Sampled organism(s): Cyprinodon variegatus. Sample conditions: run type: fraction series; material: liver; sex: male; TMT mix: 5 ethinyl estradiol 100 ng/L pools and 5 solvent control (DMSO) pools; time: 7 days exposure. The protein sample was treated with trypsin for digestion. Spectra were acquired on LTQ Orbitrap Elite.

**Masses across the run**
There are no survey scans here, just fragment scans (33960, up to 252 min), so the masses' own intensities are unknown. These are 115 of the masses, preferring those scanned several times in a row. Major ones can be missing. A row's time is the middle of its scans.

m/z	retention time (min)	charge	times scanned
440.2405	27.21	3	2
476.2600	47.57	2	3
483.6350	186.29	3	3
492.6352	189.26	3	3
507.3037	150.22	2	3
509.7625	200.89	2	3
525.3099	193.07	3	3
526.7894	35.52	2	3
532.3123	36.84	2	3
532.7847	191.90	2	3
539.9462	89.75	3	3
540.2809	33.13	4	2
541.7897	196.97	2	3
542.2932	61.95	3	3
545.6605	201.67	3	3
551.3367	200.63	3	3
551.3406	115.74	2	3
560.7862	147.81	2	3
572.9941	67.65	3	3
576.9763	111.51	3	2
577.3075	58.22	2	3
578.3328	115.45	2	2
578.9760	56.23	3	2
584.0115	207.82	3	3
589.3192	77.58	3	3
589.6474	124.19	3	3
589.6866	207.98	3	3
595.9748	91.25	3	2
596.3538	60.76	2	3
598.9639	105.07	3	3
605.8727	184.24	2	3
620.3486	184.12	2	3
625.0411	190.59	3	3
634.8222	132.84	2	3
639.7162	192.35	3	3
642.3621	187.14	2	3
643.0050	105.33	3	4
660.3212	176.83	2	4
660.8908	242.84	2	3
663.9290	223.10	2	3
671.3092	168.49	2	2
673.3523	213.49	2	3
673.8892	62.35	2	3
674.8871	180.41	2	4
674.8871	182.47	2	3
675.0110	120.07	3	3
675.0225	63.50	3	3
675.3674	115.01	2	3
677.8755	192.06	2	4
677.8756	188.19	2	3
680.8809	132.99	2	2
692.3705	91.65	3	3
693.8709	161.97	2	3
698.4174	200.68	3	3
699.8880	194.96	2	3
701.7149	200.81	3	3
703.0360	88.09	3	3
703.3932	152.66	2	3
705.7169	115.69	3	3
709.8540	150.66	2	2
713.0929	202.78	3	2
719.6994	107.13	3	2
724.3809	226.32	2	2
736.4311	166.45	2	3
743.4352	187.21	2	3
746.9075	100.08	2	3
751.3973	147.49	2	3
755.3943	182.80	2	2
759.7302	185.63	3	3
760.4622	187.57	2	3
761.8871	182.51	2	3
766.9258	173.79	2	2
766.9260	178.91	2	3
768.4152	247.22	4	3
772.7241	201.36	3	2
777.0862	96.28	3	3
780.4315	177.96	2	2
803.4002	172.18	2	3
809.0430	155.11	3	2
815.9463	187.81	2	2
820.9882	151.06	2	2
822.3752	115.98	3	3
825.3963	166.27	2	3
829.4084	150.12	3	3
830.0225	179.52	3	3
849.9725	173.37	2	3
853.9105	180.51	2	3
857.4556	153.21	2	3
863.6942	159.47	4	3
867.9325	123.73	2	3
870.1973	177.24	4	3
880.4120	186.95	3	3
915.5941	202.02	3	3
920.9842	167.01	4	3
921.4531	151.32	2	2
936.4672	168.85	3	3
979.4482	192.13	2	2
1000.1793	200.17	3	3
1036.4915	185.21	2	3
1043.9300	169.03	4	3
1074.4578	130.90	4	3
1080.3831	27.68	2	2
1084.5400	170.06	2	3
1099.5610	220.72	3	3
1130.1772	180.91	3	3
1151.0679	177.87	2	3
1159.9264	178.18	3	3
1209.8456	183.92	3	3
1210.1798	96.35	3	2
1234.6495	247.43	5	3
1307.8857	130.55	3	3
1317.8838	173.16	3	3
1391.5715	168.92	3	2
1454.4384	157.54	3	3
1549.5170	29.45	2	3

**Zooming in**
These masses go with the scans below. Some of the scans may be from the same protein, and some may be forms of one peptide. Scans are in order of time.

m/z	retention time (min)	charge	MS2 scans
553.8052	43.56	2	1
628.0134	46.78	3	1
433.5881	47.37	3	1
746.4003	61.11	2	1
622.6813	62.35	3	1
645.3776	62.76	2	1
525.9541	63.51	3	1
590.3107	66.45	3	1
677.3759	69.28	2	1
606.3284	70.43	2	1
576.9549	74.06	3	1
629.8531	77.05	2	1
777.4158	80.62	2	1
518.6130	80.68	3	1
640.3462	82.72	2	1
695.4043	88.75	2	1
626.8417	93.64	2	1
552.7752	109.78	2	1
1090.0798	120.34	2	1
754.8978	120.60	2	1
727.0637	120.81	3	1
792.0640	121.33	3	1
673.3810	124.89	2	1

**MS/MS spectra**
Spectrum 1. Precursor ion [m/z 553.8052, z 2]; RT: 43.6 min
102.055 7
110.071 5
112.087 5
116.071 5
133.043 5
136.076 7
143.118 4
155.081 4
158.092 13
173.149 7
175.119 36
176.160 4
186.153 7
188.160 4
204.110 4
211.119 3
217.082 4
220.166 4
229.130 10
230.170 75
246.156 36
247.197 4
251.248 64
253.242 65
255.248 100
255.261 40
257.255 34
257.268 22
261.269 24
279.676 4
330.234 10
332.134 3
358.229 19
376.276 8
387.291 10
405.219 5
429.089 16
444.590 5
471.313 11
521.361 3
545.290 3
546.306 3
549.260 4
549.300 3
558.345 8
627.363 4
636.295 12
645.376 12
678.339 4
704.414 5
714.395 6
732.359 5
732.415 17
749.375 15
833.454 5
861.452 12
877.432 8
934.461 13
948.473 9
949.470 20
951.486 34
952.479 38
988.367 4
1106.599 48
Plausible peptides:
1) [+229.1629]-QLSSSEAR - 0.99
Protein: Lamin A (A0A3Q2EGX0)
Labelled peaks: 175.119 = y1; 246.156 = y2; 549.260 = y5; 636.295 = y6; 749.375 = y7; 358.229 = b1; 471.313 = b2; 558.345 = b3; 645.376 = b4; 732.415 = b5; 861.452 = b6; 158.092 = y1-NH3; 229.130 = y2-NH3; 732.359 = y7-NH3; 627.363 = b4-H2O; 714.395 = b5-H2O; 330.234 = a1; 704.414 = a5; 833.454 = a6; 545.290 = precursor-NH3++; 1106.599 = precursor; 102.055 = Imm-E; 112.087 = Imm-R-NH3; 230.170 = tag ion

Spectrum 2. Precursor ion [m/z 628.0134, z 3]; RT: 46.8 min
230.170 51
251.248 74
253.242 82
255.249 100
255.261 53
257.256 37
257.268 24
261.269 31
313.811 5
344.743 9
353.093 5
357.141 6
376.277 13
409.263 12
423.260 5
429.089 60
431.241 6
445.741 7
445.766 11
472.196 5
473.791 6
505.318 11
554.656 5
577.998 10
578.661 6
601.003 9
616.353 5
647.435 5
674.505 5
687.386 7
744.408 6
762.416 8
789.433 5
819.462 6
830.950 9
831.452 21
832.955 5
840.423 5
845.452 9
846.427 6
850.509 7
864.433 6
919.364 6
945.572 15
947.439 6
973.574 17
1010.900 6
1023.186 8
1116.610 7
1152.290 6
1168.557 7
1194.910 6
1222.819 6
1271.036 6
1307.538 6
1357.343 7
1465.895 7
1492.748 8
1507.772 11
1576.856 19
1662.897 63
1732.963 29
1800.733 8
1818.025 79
Plausible peptides:
1) [+229.1629]-EK[+229.1629]EQM[+15.9949]EQEK[+229.1629] - 0.90
Protein: Ezrin b (A0A3Q2DNY9)
Labelled peaks: 376.277 = y1; 505.318 = y2; 762.416 = y4; 423.260 = b3++; 973.574 = b4; 616.353 = y3-NH3; 744.408 = y4-H2O; 845.452 = y5-CH4SO; 945.572 = a4; 230.170 = tag ion

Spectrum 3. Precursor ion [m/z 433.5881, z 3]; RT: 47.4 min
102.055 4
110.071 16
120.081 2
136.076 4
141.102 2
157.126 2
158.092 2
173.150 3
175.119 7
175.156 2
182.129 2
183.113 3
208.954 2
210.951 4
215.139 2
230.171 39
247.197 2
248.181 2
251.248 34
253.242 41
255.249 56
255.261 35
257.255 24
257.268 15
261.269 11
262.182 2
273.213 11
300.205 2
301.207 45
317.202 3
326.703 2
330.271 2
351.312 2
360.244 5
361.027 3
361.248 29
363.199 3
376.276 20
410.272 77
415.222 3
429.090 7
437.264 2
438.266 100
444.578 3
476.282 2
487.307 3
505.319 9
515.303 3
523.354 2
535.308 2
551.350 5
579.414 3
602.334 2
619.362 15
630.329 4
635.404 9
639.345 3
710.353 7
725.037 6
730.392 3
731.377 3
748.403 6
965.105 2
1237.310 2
Plausible peptides:
1) [+229.1629]-AHLENEK[+229.1629] - 0.99
Protein: Ezrin b (A0A3Q2DNY9)
Labelled peaks: 376.276 = y1; 505.319 = y2; 619.362 = y3; 748.403 = y4; 301.207 = b1; 438.266 = b2; 551.350 = b3; 487.307 = y2-H2O; 602.334 = y3-NH3; 730.392 = y4-H2O; 731.377 = y4-NH3; 273.213 = a1; 410.272 = a2; 523.354 = a3; 102.055 = Imm-E; 110.071 = Imm-H; 230.171 = tag ion

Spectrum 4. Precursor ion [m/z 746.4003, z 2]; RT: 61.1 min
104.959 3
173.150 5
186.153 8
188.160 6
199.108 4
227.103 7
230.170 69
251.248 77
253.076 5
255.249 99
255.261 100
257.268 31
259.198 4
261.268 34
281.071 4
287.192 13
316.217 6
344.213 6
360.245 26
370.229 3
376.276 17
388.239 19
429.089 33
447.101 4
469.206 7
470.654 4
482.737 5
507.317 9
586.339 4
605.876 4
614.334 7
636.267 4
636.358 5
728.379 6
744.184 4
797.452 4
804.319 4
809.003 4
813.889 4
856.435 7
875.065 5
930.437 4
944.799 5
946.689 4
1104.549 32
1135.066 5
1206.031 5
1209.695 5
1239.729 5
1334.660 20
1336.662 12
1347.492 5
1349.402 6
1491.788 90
Plausible peptides:
1) [+229.1629]-GTPENQEMK[+229.1629] - 0.99
Protein: Solute carrier family 22 member 3 (A0A3Q2GM23)
Labelled peaks: 376.276 = y1; 507.317 = y2; 636.358 = y3; 1104.549 = y7; 287.192 = b1; 388.239 = b2; 614.334 = b4; 728.379 = b5; 856.435 = b6; 370.229 = b2-H2O; 259.198 = a1; 360.245 = a2; 586.339 = a4; 1491.788 = precursor; 230.170 = tag ion

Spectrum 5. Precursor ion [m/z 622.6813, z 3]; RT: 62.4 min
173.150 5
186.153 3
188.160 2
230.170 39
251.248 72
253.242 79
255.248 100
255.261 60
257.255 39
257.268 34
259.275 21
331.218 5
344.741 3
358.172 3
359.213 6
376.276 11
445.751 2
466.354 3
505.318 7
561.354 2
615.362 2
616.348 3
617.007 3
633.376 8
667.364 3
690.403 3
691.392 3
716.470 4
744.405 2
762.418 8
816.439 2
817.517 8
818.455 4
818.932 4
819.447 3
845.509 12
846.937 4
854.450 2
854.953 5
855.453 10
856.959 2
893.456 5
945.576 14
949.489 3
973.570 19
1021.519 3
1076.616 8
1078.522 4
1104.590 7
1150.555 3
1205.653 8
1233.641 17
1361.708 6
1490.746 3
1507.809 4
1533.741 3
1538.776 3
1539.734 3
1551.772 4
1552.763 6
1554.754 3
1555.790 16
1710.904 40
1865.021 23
Relative to scan 2, this peptide measures about 16.00 Da lighter. Shared peaks include that scan's b4, y1, y2 and y4.
Plausible peptides:
1) [+229.1629]-EK[+229.1629]EQMEQEK[+229.1629] - 0.99
Protein: Ezrin b (A0A3Q2DNY9)
Labelled peaks: 376.276 = y1; 505.318 = y2; 633.376 = y3; 762.418 = y4; 893.456 = y5; 1021.519 = y6; 1150.555 = y7; 1507.809 = y8; 359.213 = b1; 716.470 = b2; 845.509 = b3; 973.570 = b4; 1233.641 = b6; 1361.708 = b7; 1490.746 = b8; 615.362 = y3-H2O; 616.348 = y3-NH3; 744.405 = y4-H2O; 331.218 = a1; 817.517 = a3; 945.576 = a4; 1205.653 = a6; 617.007 = precursor-NH3+++; 230.170 = tag ion

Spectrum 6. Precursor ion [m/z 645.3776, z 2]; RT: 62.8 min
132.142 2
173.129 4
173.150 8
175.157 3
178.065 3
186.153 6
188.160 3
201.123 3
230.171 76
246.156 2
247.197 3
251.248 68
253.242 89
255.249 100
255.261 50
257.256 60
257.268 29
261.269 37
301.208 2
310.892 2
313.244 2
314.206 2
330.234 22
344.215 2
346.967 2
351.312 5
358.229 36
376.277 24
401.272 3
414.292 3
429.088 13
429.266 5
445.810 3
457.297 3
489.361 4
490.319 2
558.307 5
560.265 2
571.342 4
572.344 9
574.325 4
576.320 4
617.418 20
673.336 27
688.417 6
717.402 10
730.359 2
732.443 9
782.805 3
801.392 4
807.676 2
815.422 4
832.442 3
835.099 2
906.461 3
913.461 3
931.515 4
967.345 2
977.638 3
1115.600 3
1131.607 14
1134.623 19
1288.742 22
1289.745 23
Plausible peptides:
1) [+229.1629]-QAEN[+0.9840]QLK[+229.1629] - 0.99
Protein: Ezrin b (A0A3Q2DNY9)
Labelled peaks: 376.277 = y1; 489.361 = y2; 617.418 = y3; 732.443 = y4; 358.229 = b1; 429.266 = b2; 558.307 = b3; 673.336 = b4; 801.392 = b5; 330.234 = a1; 401.272 = a2; 1289.745 = precursor; 230.171 = tag ion

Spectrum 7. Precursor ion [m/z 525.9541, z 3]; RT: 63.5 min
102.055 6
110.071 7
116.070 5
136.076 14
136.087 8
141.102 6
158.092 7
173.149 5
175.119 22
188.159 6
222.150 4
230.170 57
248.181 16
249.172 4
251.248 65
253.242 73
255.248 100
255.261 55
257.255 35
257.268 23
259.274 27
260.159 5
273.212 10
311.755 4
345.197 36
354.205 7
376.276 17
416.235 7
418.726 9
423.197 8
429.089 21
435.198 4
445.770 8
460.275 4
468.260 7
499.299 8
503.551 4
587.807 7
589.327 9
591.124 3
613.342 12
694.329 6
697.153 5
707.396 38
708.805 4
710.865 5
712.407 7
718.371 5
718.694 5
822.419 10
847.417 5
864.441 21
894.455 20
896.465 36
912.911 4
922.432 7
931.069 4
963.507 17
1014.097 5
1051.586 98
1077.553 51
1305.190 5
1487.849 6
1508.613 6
Plausible peptides:
1) [+229.1629]-GRYEEVNPNLR - 0.99
Protein: Multiple inositol polyphosphate phosphatase 1 (A0A3Q2G1J7)
Labelled peaks: 175.119 = y1; 499.299 = y4; 613.342 = y5; 712.407 = y6; 222.150 = b2++; 864.441 = b5; 963.507 = b6; 1077.553 = b7; 587.807 = b8++; 158.092 = y1-NH3; 589.327 = b3-NH3; 718.371 = b4-NH3; 847.417 = b5-NH3; 102.055 = Imm-E; 136.076 = Imm-Y; 230.170 = tag ion

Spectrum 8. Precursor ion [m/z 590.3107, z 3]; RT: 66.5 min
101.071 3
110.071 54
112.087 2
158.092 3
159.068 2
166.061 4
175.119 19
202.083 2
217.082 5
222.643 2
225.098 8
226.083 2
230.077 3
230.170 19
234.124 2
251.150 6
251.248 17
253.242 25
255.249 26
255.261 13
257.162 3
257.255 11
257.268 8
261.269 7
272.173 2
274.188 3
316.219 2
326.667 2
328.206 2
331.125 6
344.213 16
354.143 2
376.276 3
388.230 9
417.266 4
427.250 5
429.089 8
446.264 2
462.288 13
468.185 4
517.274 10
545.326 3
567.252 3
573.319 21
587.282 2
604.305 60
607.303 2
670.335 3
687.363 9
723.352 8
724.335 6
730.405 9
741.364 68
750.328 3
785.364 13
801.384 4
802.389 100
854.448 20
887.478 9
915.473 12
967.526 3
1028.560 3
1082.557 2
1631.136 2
Plausible peptides:
1) [+229.1629]-NTQNDLLHSENVR - 0.99
Protein: Ezrin b (A0A3Q2DNY9)
Labelled peaks: 175.119 = y1; 274.188 = y2; 388.230 = y3; 517.274 = y4; 604.305 = y5; 741.364 = y6; 854.448 = y7; 967.526 = y8; 1082.557 = y9; 344.213 = b1; 573.319 = b3; 687.363 = b4; 802.389 = b5; 915.473 = b6; 1028.560 = b7; 158.092 = y1-NH3; 257.162 = y2-NH3; 587.282 = y5-NH3; 723.352 = y6-H2O; 724.335 = y6-NH3; 427.250 = b2-H2O; 670.335 = b4-NH3; 785.364 = b5-NH3; 316.219 = a1; 417.266 = a2; 545.326 = a3; 887.478 = a6; 202.083 = int ND-CO; 217.082 = int SE; 225.098 = int HS; 230.077 = int ND; 251.150 = int LH; 331.125 = int SEN; 354.143 = int HSE; 468.185 = int HSEN; 101.071 = Imm-Q; 110.071 = Imm-H; 112.087 = Imm-R-NH3; 230.170 = tag ion

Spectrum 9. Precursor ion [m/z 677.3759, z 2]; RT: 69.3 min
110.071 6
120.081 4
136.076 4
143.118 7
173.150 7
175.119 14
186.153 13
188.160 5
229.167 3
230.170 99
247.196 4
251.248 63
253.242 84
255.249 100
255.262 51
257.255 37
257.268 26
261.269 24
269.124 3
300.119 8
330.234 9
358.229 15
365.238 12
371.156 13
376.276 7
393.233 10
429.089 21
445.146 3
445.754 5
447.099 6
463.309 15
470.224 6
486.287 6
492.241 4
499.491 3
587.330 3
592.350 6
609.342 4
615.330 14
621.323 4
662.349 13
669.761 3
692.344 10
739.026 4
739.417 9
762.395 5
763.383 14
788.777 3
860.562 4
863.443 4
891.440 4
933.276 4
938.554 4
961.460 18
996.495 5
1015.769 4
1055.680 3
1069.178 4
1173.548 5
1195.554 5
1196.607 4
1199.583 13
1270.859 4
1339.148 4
Plausible peptides:
1) [+229.1629]-QQEFESK[+229.1629] - 0.90
Protein: Lamin A (A0A3Q2EGX0)
Labelled peaks: 376.276 = y1; 463.309 = y2; 592.350 = y3; 739.417 = y4; 358.229 = b1; 486.287 = b2; 615.330 = b3; 762.395 = b4; 891.440 = b5; 330.234 = a1; 587.330 = a3; 863.443 = a5; 120.081 = Imm-F; 230.170 = tag ion

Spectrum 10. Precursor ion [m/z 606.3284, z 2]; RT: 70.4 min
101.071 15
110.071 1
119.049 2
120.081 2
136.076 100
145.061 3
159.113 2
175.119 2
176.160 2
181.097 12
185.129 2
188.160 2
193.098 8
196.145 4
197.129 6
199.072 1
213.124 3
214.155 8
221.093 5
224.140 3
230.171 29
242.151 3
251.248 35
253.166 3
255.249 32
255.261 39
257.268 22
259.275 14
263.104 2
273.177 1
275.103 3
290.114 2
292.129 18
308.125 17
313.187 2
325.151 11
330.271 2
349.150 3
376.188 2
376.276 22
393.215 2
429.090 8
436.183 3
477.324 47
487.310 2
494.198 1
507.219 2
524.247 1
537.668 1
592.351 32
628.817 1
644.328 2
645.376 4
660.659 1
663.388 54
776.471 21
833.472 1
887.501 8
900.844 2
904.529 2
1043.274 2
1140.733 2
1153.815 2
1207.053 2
Plausible peptides:
1) SGYQLADTK[+229.1629] - 0.99
Protein: Endoplasmin (A0A3Q2FP25)
Labelled peaks: 376.276 = y1; 477.324 = y2; 592.351 = y3; 663.388 = y4; 776.471 = y5; 904.529 = y6; 145.061 = b2; 308.125 = b3; 436.183 = b4; 645.376 = y4-H2O; 887.501 = y6-NH3; 290.114 = b3-H2O; 185.129 = int LA; 193.098 = int GY-CO; 214.155 = int QL-CO; 221.093 = int GY; 242.151 = int QL; 292.129 = int YQ; 313.187 = int QLA; 349.150 = int GYQ; 101.071 = Imm-Q; 136.076 = Imm-Y; 230.171 = tag ion

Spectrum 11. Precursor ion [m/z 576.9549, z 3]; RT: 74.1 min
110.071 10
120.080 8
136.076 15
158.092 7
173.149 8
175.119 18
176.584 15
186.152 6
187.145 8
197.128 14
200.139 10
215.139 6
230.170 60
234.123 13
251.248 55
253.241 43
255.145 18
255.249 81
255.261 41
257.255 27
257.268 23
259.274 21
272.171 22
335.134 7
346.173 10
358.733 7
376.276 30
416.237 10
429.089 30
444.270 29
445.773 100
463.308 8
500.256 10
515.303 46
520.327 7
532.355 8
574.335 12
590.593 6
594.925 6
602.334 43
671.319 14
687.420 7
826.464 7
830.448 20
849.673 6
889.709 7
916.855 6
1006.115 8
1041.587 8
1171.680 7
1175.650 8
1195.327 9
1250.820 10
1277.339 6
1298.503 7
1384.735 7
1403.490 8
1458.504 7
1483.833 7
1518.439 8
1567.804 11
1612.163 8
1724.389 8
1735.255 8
Plausible peptides:
1) [+229.1629]-IGDSLDNNGNNNPR - 0.98
Protein: Si:ch211-215k15.4 (A0A3Q2DAQ4)
Labelled peaks: 175.119 = y1; 272.171 = y2; 500.256 = y4; 671.319 = y6; 515.303 = b3; 602.334 = b4; 830.448 = b6; 158.092 = y1-NH3; 255.145 = y2-NH3; 574.335 = a4; 230.170 = tag ion

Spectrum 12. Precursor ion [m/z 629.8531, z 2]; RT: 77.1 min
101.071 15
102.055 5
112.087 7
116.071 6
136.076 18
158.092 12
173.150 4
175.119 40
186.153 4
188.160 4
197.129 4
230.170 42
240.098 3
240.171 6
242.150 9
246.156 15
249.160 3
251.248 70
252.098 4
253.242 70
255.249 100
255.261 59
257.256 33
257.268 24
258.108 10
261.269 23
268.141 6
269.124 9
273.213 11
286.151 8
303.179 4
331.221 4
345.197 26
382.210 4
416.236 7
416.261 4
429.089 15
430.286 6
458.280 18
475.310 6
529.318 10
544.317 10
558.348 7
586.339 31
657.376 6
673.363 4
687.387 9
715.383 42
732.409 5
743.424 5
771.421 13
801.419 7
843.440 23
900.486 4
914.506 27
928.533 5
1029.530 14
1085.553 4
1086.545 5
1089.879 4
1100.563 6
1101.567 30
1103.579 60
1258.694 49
Plausible peptides:
1) [+229.1629]-DLQEQLQR - 0.99
Protein: Ezrin b (A0A3Q2DNY9)
Labelled peaks: 175.119 = y1; 303.179 = y2; 416.261 = y3; 544.317 = y4; 673.363 = y5; 801.419 = y6; 914.506 = y7; 345.197 = b1; 458.280 = b2; 586.339 = b3; 715.383 = b4; 843.440 = b5; 158.092 = y1-NH3; 286.151 = y2-NH3; 430.286 = a2; 558.348 = a3; 687.387 = a4; 1258.694 = precursor; 101.071 = Imm-Q; 102.055 = Imm-E; 112.087 = Imm-R-NH3; 230.170 = tag ion

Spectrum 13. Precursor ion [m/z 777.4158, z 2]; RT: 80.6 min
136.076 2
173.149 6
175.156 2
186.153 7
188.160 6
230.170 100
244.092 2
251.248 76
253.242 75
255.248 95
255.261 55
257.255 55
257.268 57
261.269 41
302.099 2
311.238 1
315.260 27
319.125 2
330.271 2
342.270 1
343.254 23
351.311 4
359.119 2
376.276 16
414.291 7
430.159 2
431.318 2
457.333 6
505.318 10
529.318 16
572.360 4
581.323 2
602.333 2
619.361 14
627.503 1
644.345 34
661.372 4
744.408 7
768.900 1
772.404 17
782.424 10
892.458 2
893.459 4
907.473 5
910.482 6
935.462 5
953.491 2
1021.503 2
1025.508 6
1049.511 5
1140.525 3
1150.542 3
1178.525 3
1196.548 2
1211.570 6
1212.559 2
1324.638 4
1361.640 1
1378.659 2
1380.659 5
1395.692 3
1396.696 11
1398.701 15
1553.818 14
Plausible peptides:
1) [+229.1629]-IADDQYNEK[+229.1629] - 0.99
Protein: Endoplasmin (A0A3Q2FP25)
Labelled peaks: 376.276 = y1; 505.318 = y2; 619.361 = y3; 782.424 = y4; 910.482 = y5; 1025.508 = y6; 1211.570 = y8; 343.254 = b1; 414.291 = b2; 529.318 = b3; 644.345 = b4; 772.404 = b5; 935.462 = b6; 1049.511 = b7; 602.333 = y3-NH3; 893.459 = y5-NH3; 315.260 = a1; 744.408 = a5; 907.473 = a6; 768.900 = precursor-NH3++; 1553.818 = precursor; 302.099 = int ADD; 359.119 = int DDQ; 430.159 = int ADDQ; 136.076 = Imm-Y; 230.170 = tag ion

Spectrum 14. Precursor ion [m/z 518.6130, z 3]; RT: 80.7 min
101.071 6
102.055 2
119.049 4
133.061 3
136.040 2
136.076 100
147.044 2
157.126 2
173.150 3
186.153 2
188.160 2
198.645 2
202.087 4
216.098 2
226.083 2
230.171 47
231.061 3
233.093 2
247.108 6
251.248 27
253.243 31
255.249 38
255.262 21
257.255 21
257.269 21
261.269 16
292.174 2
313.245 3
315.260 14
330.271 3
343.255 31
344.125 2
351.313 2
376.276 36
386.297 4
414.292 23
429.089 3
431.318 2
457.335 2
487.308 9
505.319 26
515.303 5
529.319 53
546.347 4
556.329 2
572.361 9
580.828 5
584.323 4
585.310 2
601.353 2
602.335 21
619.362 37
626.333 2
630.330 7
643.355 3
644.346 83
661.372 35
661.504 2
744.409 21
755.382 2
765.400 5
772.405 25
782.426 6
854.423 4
The same neutral mass as scan 13, at another charge and at about the same time. The peaks in common include scan 13's b2, b3, b4, b5, y1, y2, y3 and y4.
Plausible peptides:
1) [+229.1629]-IADDQYNEK[+229.1629] - 0.99
Protein: Endoplasmin (A0A3Q2FP25)
Labelled peaks: 376.276 = y1; 505.319 = y2; 619.362 = y3; 782.426 = y4; 343.255 = b1; 414.292 = b2; 529.319 = b3; 644.346 = b4; 772.405 = b5; 487.308 = y2-H2O; 601.353 = y3-H2O; 602.335 = y3-NH3; 765.400 = y4-NH3; 626.333 = b4-H2O; 755.382 = b5-NH3; 315.260 = a1; 386.297 = a2; 744.409 = a5; 231.061 = int DD; 101.071 = Imm-Q; 102.055 = Imm-E; 136.076 = Imm-Y; 230.171 = tag ion

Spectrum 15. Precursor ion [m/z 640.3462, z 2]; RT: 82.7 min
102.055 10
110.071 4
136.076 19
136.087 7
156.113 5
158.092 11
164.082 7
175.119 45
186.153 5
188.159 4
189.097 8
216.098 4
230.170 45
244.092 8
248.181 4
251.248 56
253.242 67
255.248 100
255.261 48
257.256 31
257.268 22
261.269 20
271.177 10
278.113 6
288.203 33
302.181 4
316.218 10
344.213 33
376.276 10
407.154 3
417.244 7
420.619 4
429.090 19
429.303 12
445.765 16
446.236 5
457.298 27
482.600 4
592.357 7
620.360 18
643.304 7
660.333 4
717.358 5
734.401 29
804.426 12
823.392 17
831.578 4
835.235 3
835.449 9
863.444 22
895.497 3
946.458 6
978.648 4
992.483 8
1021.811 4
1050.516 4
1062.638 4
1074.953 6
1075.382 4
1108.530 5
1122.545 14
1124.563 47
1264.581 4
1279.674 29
Plausible peptides:
1) [+229.1629]-NIYNEELR - 0.99
Protein: Lamin A (A0A3Q2EGX0)
Labelled peaks: 175.119 = y1; 288.203 = y2; 417.244 = y3; 660.333 = y5; 823.392 = y6; 344.213 = b1; 457.298 = b2; 620.360 = b3; 734.401 = b4; 863.444 = b5; 992.483 = b6; 158.092 = y1-NH3; 271.177 = y2-NH3; 643.304 = y5-NH3; 316.218 = a1; 429.303 = a2; 835.449 = a5; 407.154 = int YNE; 102.055 = Imm-E; 136.076 = Imm-Y; 230.170 = tag ion

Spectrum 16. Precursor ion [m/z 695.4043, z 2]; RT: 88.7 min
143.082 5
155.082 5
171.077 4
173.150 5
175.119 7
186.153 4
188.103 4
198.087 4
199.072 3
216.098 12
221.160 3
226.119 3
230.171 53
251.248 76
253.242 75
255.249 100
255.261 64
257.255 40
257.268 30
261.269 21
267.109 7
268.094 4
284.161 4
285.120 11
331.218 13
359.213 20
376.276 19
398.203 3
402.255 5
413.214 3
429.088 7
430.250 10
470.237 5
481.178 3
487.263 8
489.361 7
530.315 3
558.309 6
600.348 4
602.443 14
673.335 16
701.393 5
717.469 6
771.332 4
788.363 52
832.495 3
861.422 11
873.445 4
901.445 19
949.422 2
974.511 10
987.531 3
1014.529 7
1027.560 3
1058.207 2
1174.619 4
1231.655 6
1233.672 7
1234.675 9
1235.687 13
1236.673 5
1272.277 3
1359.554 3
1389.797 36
Plausible peptides:
1) [+229.1629]-EAQDDLIK[+229.1629] - 0.99
Protein: Ezrin b (A0A3Q2DNY9)
Labelled peaks: 376.276 = y1; 489.361 = y2; 602.443 = y3; 717.469 = y4; 832.495 = y5; 359.213 = b1; 430.250 = b2; 558.309 = b3; 673.335 = b4; 788.363 = b5; 901.445 = b6; 1014.529 = b7; 771.332 = b5-NH3; 331.218 = a1; 402.255 = a2; 530.315 = a3; 873.445 = a6; 1389.797 = precursor; 230.171 = tag ion

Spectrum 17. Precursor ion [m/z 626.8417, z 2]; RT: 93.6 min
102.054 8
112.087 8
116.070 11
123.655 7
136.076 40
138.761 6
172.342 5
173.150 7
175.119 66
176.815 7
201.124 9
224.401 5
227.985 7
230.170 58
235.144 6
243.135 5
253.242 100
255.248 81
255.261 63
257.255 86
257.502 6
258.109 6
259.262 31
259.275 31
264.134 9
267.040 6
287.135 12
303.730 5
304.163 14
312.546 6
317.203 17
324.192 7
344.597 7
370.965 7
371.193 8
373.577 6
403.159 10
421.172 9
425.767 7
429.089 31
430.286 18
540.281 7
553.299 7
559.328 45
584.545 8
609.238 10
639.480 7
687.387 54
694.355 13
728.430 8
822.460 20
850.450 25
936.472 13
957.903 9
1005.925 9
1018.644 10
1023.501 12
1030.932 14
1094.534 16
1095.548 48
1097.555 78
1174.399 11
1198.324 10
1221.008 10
Plausible peptides:
1) [+229.1629]-SLEQYVER - 0.99
Protein: Endoplasmin (A0A3Q2FP25)
Labelled peaks: 175.119 = y1; 304.163 = y2; 694.355 = y5; 936.472 = y7; 317.203 = b1; 430.286 = b2; 559.328 = b3; 687.387 = b4; 850.450 = b5; 287.135 = y2-NH3; 822.460 = a5; 371.193 = int LEQ; 403.159 = int EQY-H2O; 421.172 = int EQY; 102.054 = Imm-E; 112.087 = Imm-R-NH3; 136.076 = Imm-Y; 230.170 = tag ion

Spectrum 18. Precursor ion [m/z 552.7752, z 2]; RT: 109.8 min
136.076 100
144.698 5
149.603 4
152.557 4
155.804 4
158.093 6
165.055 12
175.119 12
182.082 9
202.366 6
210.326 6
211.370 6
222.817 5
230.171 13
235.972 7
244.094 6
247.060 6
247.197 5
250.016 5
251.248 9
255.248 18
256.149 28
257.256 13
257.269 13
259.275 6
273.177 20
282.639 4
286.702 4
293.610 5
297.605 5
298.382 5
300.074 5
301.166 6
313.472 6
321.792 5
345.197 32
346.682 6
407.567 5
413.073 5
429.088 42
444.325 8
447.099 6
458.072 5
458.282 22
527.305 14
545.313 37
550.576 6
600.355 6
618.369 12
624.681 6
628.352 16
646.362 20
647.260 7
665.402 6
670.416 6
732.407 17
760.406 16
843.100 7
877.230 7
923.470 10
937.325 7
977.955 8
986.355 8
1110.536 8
Plausible peptides:
1) [+229.1629]-DISTNYY - 0.98
Protein: Endoplasmin (A0A3Q2FP25)
Labelled peaks: 182.082 = y1; 345.197 = b1; 458.282 = b2; 545.313 = b3; 646.362 = b4; 760.406 = b5; 923.470 = b6; 527.305 = b3-H2O; 628.352 = b4-H2O; 618.369 = a4; 732.407 = a5; 136.076 = Imm-Y; 230.171 = tag ion

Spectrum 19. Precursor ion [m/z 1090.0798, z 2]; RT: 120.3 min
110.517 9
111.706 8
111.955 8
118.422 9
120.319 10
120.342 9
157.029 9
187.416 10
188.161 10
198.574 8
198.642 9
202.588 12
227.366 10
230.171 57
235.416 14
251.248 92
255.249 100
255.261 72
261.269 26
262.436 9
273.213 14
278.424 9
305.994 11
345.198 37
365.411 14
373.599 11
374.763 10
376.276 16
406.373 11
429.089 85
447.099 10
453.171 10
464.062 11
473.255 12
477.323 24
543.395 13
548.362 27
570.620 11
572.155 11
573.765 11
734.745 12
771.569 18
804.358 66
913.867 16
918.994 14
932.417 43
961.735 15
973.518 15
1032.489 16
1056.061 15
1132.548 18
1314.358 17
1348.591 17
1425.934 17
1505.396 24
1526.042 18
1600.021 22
Plausible peptides:
1) [+229.1629]-DQTDDQVTIDSALATK[+229.1629] - 0.99
Protein: Isocitrate dehydrogenase [NADP] (A0A3Q2DA04)
Labelled peaks: 376.276 = y1; 477.323 = y2; 548.362 = y3; 345.198 = b1; 473.255 = b2; 804.358 = b5; 932.417 = b6; 230.171 = tag ion

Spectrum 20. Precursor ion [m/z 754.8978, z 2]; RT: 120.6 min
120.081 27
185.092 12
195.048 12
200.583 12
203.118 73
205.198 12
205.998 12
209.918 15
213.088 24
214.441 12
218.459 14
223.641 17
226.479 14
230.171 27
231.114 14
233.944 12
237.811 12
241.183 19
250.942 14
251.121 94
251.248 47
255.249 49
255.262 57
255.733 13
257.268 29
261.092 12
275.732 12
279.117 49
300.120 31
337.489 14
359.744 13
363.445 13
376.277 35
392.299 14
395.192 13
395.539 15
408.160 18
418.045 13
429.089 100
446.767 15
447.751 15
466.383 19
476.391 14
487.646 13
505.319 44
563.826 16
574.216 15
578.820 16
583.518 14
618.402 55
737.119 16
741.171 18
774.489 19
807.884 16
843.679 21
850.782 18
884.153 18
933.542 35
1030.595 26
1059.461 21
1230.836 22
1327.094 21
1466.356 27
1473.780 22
Plausible peptides: unknown

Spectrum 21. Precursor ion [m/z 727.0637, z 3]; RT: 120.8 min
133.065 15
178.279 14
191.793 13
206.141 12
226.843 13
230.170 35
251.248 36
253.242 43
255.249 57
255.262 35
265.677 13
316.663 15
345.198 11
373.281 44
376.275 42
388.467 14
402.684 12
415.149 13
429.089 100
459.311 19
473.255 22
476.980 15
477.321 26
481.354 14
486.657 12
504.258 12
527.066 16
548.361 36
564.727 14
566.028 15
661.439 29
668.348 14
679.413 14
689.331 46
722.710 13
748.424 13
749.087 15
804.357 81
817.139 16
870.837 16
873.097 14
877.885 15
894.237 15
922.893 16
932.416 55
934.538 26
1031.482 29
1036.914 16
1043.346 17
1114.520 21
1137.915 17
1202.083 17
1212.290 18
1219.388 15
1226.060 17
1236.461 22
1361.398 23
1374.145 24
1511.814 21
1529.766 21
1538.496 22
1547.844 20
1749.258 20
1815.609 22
Same neutral mass as scan 19, at another charge and at about the same time. Recurring here: that scan's b1, b2, b5, b6, y1, y2 and y3.
Plausible peptides:
1) [+229.1629]-DQTDDQVTIDSALATK[+229.1629] - 0.90
Protein: Isocitrate dehydrogenase [NADP] (A0A3Q2DA04)
Labelled peaks: 376.275 = y1; 477.321 = y2; 548.361 = y3; 661.439 = y4; 934.538 = y7; 345.198 = b1; 473.255 = b2; 689.331 = b4; 804.357 = b5; 932.416 = b6; 1031.482 = b7; 459.311 = y2-H2O; 265.677 = y3-H2O++; 1114.520 = b8-H2O; 230.170 = tag ion

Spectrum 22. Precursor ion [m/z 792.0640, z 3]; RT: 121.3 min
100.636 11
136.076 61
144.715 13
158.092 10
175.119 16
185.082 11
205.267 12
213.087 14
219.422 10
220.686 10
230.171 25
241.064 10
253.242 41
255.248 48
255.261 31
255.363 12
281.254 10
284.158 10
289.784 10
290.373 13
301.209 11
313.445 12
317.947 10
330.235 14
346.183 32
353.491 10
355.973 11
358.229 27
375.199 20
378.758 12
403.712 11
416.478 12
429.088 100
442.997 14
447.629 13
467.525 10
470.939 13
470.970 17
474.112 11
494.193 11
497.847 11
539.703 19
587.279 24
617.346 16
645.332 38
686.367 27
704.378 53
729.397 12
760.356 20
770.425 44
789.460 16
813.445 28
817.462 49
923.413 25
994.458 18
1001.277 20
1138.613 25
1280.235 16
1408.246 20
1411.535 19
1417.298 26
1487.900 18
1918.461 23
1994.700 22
Plausible peptides:
1) [+229.1629]-ATQSSLYETGIAYN[+0.9840]AIDGNR - 0.99
Protein: Si:ch211-215k15.4 (A0A3Q2DAQ4)
Labelled peaks: 175.119 = y1; 346.183 = y3; 645.332 = y6; 760.356 = y7; 994.458 = y9; 301.209 = b1; 617.346 = b4; 704.378 = b5; 817.462 = b6; 158.092 = y1-NH3; 686.367 = b5-H2O; 136.076 = Imm-Y; 230.171 = tag ion

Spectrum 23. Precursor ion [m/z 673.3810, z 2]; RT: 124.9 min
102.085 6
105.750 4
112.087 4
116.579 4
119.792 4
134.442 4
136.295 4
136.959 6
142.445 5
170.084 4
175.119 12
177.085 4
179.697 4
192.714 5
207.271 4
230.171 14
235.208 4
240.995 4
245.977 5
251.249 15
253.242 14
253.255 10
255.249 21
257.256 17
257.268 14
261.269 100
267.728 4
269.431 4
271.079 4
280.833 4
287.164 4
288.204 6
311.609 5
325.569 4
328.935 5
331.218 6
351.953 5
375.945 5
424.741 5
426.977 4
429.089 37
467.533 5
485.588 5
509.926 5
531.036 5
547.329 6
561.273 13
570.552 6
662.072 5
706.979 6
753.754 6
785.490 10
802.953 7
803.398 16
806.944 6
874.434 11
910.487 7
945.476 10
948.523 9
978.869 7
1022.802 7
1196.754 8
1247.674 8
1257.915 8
Plausible peptides:
1) [+229.1629]-ESDLEAALLR - 0.80
Protein: Lamin A (A0A3Q2EGX0), if the peptide is right
Labelled peaks: 175.119 = y1; 288.204 = y2; 785.490 = y7; 561.273 = b3; 803.398 = b5; 874.434 = b6; 945.476 = b7; 331.218 = a1; 112.087 = Imm-R-NH3; 230.171 = tag ion

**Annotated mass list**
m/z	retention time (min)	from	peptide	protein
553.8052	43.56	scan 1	[+229.1629]-QLSSSEAR	Lamin A (A0A3Q2EGX0)
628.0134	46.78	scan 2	[+229.1629]-EK[+229.1629]EQM[+15.9949]EQEK[+229.1629]	Ezrin b (A0A3Q2DNY9)
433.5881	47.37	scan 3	[+229.1629]-AHLENEK[+229.1629]	Ezrin b (A0A3Q2DNY9)
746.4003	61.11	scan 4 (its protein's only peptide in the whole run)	[+229.1629]-GTPENQEMK[+229.1629]	Solute carrier family 22 member 3 (A0A3Q2GM23) (rests on one peptide)
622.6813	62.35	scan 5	[+229.1629]-EK[+229.1629]EQMEQEK[+229.1629]	Ezrin b (A0A3Q2DNY9)
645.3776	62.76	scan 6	[+229.1629]-QAEN[+0.9840]QLK[+229.1629]	Ezrin b (A0A3Q2DNY9)
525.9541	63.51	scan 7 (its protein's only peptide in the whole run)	[+229.1629]-GRYEEVNPNLR	Multiple inositol polyphosphate phosphatase 1 (A0A3Q2G1J7) (rests on one peptide)
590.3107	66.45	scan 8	[+229.1629]-NTQNDLLHSENVR	Ezrin b (A0A3Q2DNY9)
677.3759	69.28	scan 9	[+229.1629]-QQEFESK[+229.1629]	Lamin A (A0A3Q2EGX0)
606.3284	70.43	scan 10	SGYQLADTK[+229.1629]	Endoplasmin (A0A3Q2FP25)
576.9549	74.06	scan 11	[+229.1629]-IGDSLDNNGNNNPR	Si:ch211-215k15.4 (A0A3Q2DAQ4)
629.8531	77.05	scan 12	[+229.1629]-DLQEQLQR	Ezrin b (A0A3Q2DNY9)
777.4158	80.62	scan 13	[+229.1629]-IADDQYNEK[+229.1629]	Endoplasmin (A0A3Q2FP25)
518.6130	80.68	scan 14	[+229.1629]-IADDQYNEK[+229.1629]	Endoplasmin (A0A3Q2FP25)
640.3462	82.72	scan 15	[+229.1629]-NIYNEELR	Lamin A (A0A3Q2EGX0)
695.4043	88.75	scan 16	[+229.1629]-EAQDDLIK[+229.1629]	Ezrin b (A0A3Q2DNY9)
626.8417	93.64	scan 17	[+229.1629]-SLEQYVER	Endoplasmin (A0A3Q2FP25)
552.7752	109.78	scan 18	[+229.1629]-DISTNYY	Endoplasmin (A0A3Q2FP25)
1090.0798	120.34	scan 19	[+229.1629]-DQTDDQVTIDSALATK[+229.1629]	Isocitrate dehydrogenase [NADP] (A0A3Q2DA04)
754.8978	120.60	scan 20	unassigned	-
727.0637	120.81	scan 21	[+229.1629]-DQTDDQVTIDSALATK[+229.1629]	Isocitrate dehydrogenase [NADP] (A0A3Q2DA04)
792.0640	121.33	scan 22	[+229.1629]-ATQSSLYETGIAYN[+0.9840]AIDGNR	Si:ch211-215k15.4 (A0A3Q2DAQ4)
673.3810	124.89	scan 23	[+229.1629]-ESDLEAALLR (uncertain)	Lamin A (A0A3Q2EGX0), if the peptide is right

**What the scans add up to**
- Scans 1, 9 and 15: 3 peptides of Lamin A (A0A3Q2EGX0). These scans cover residues 201-208, 226-232 and 304-311 of its 637 residues. Scan 23 may belong here too.
- Scans 2, 3, 5, 6, 8, 12 and 16: 6 peptides of Ezrin b (A0A3Q2DNY9). These scans cover residues 321-327, 336-344, 364-371, 406-412, 451-458 and 543-555 of its 582 residues.
- Scans 10, 13, 14, 17 and 18: 4 peptides of Endoplasmin (A0A3Q2FP25). These scans cover residues 477-485, 525-532, 674-680 and 727-735 of its 796 residues.
- Scans 11 and 22: 2 peptides of Si:ch211-215k15.4 (A0A3Q2DAQ4). These scans cover residues 182-201 and 253-266 of its 315 residues.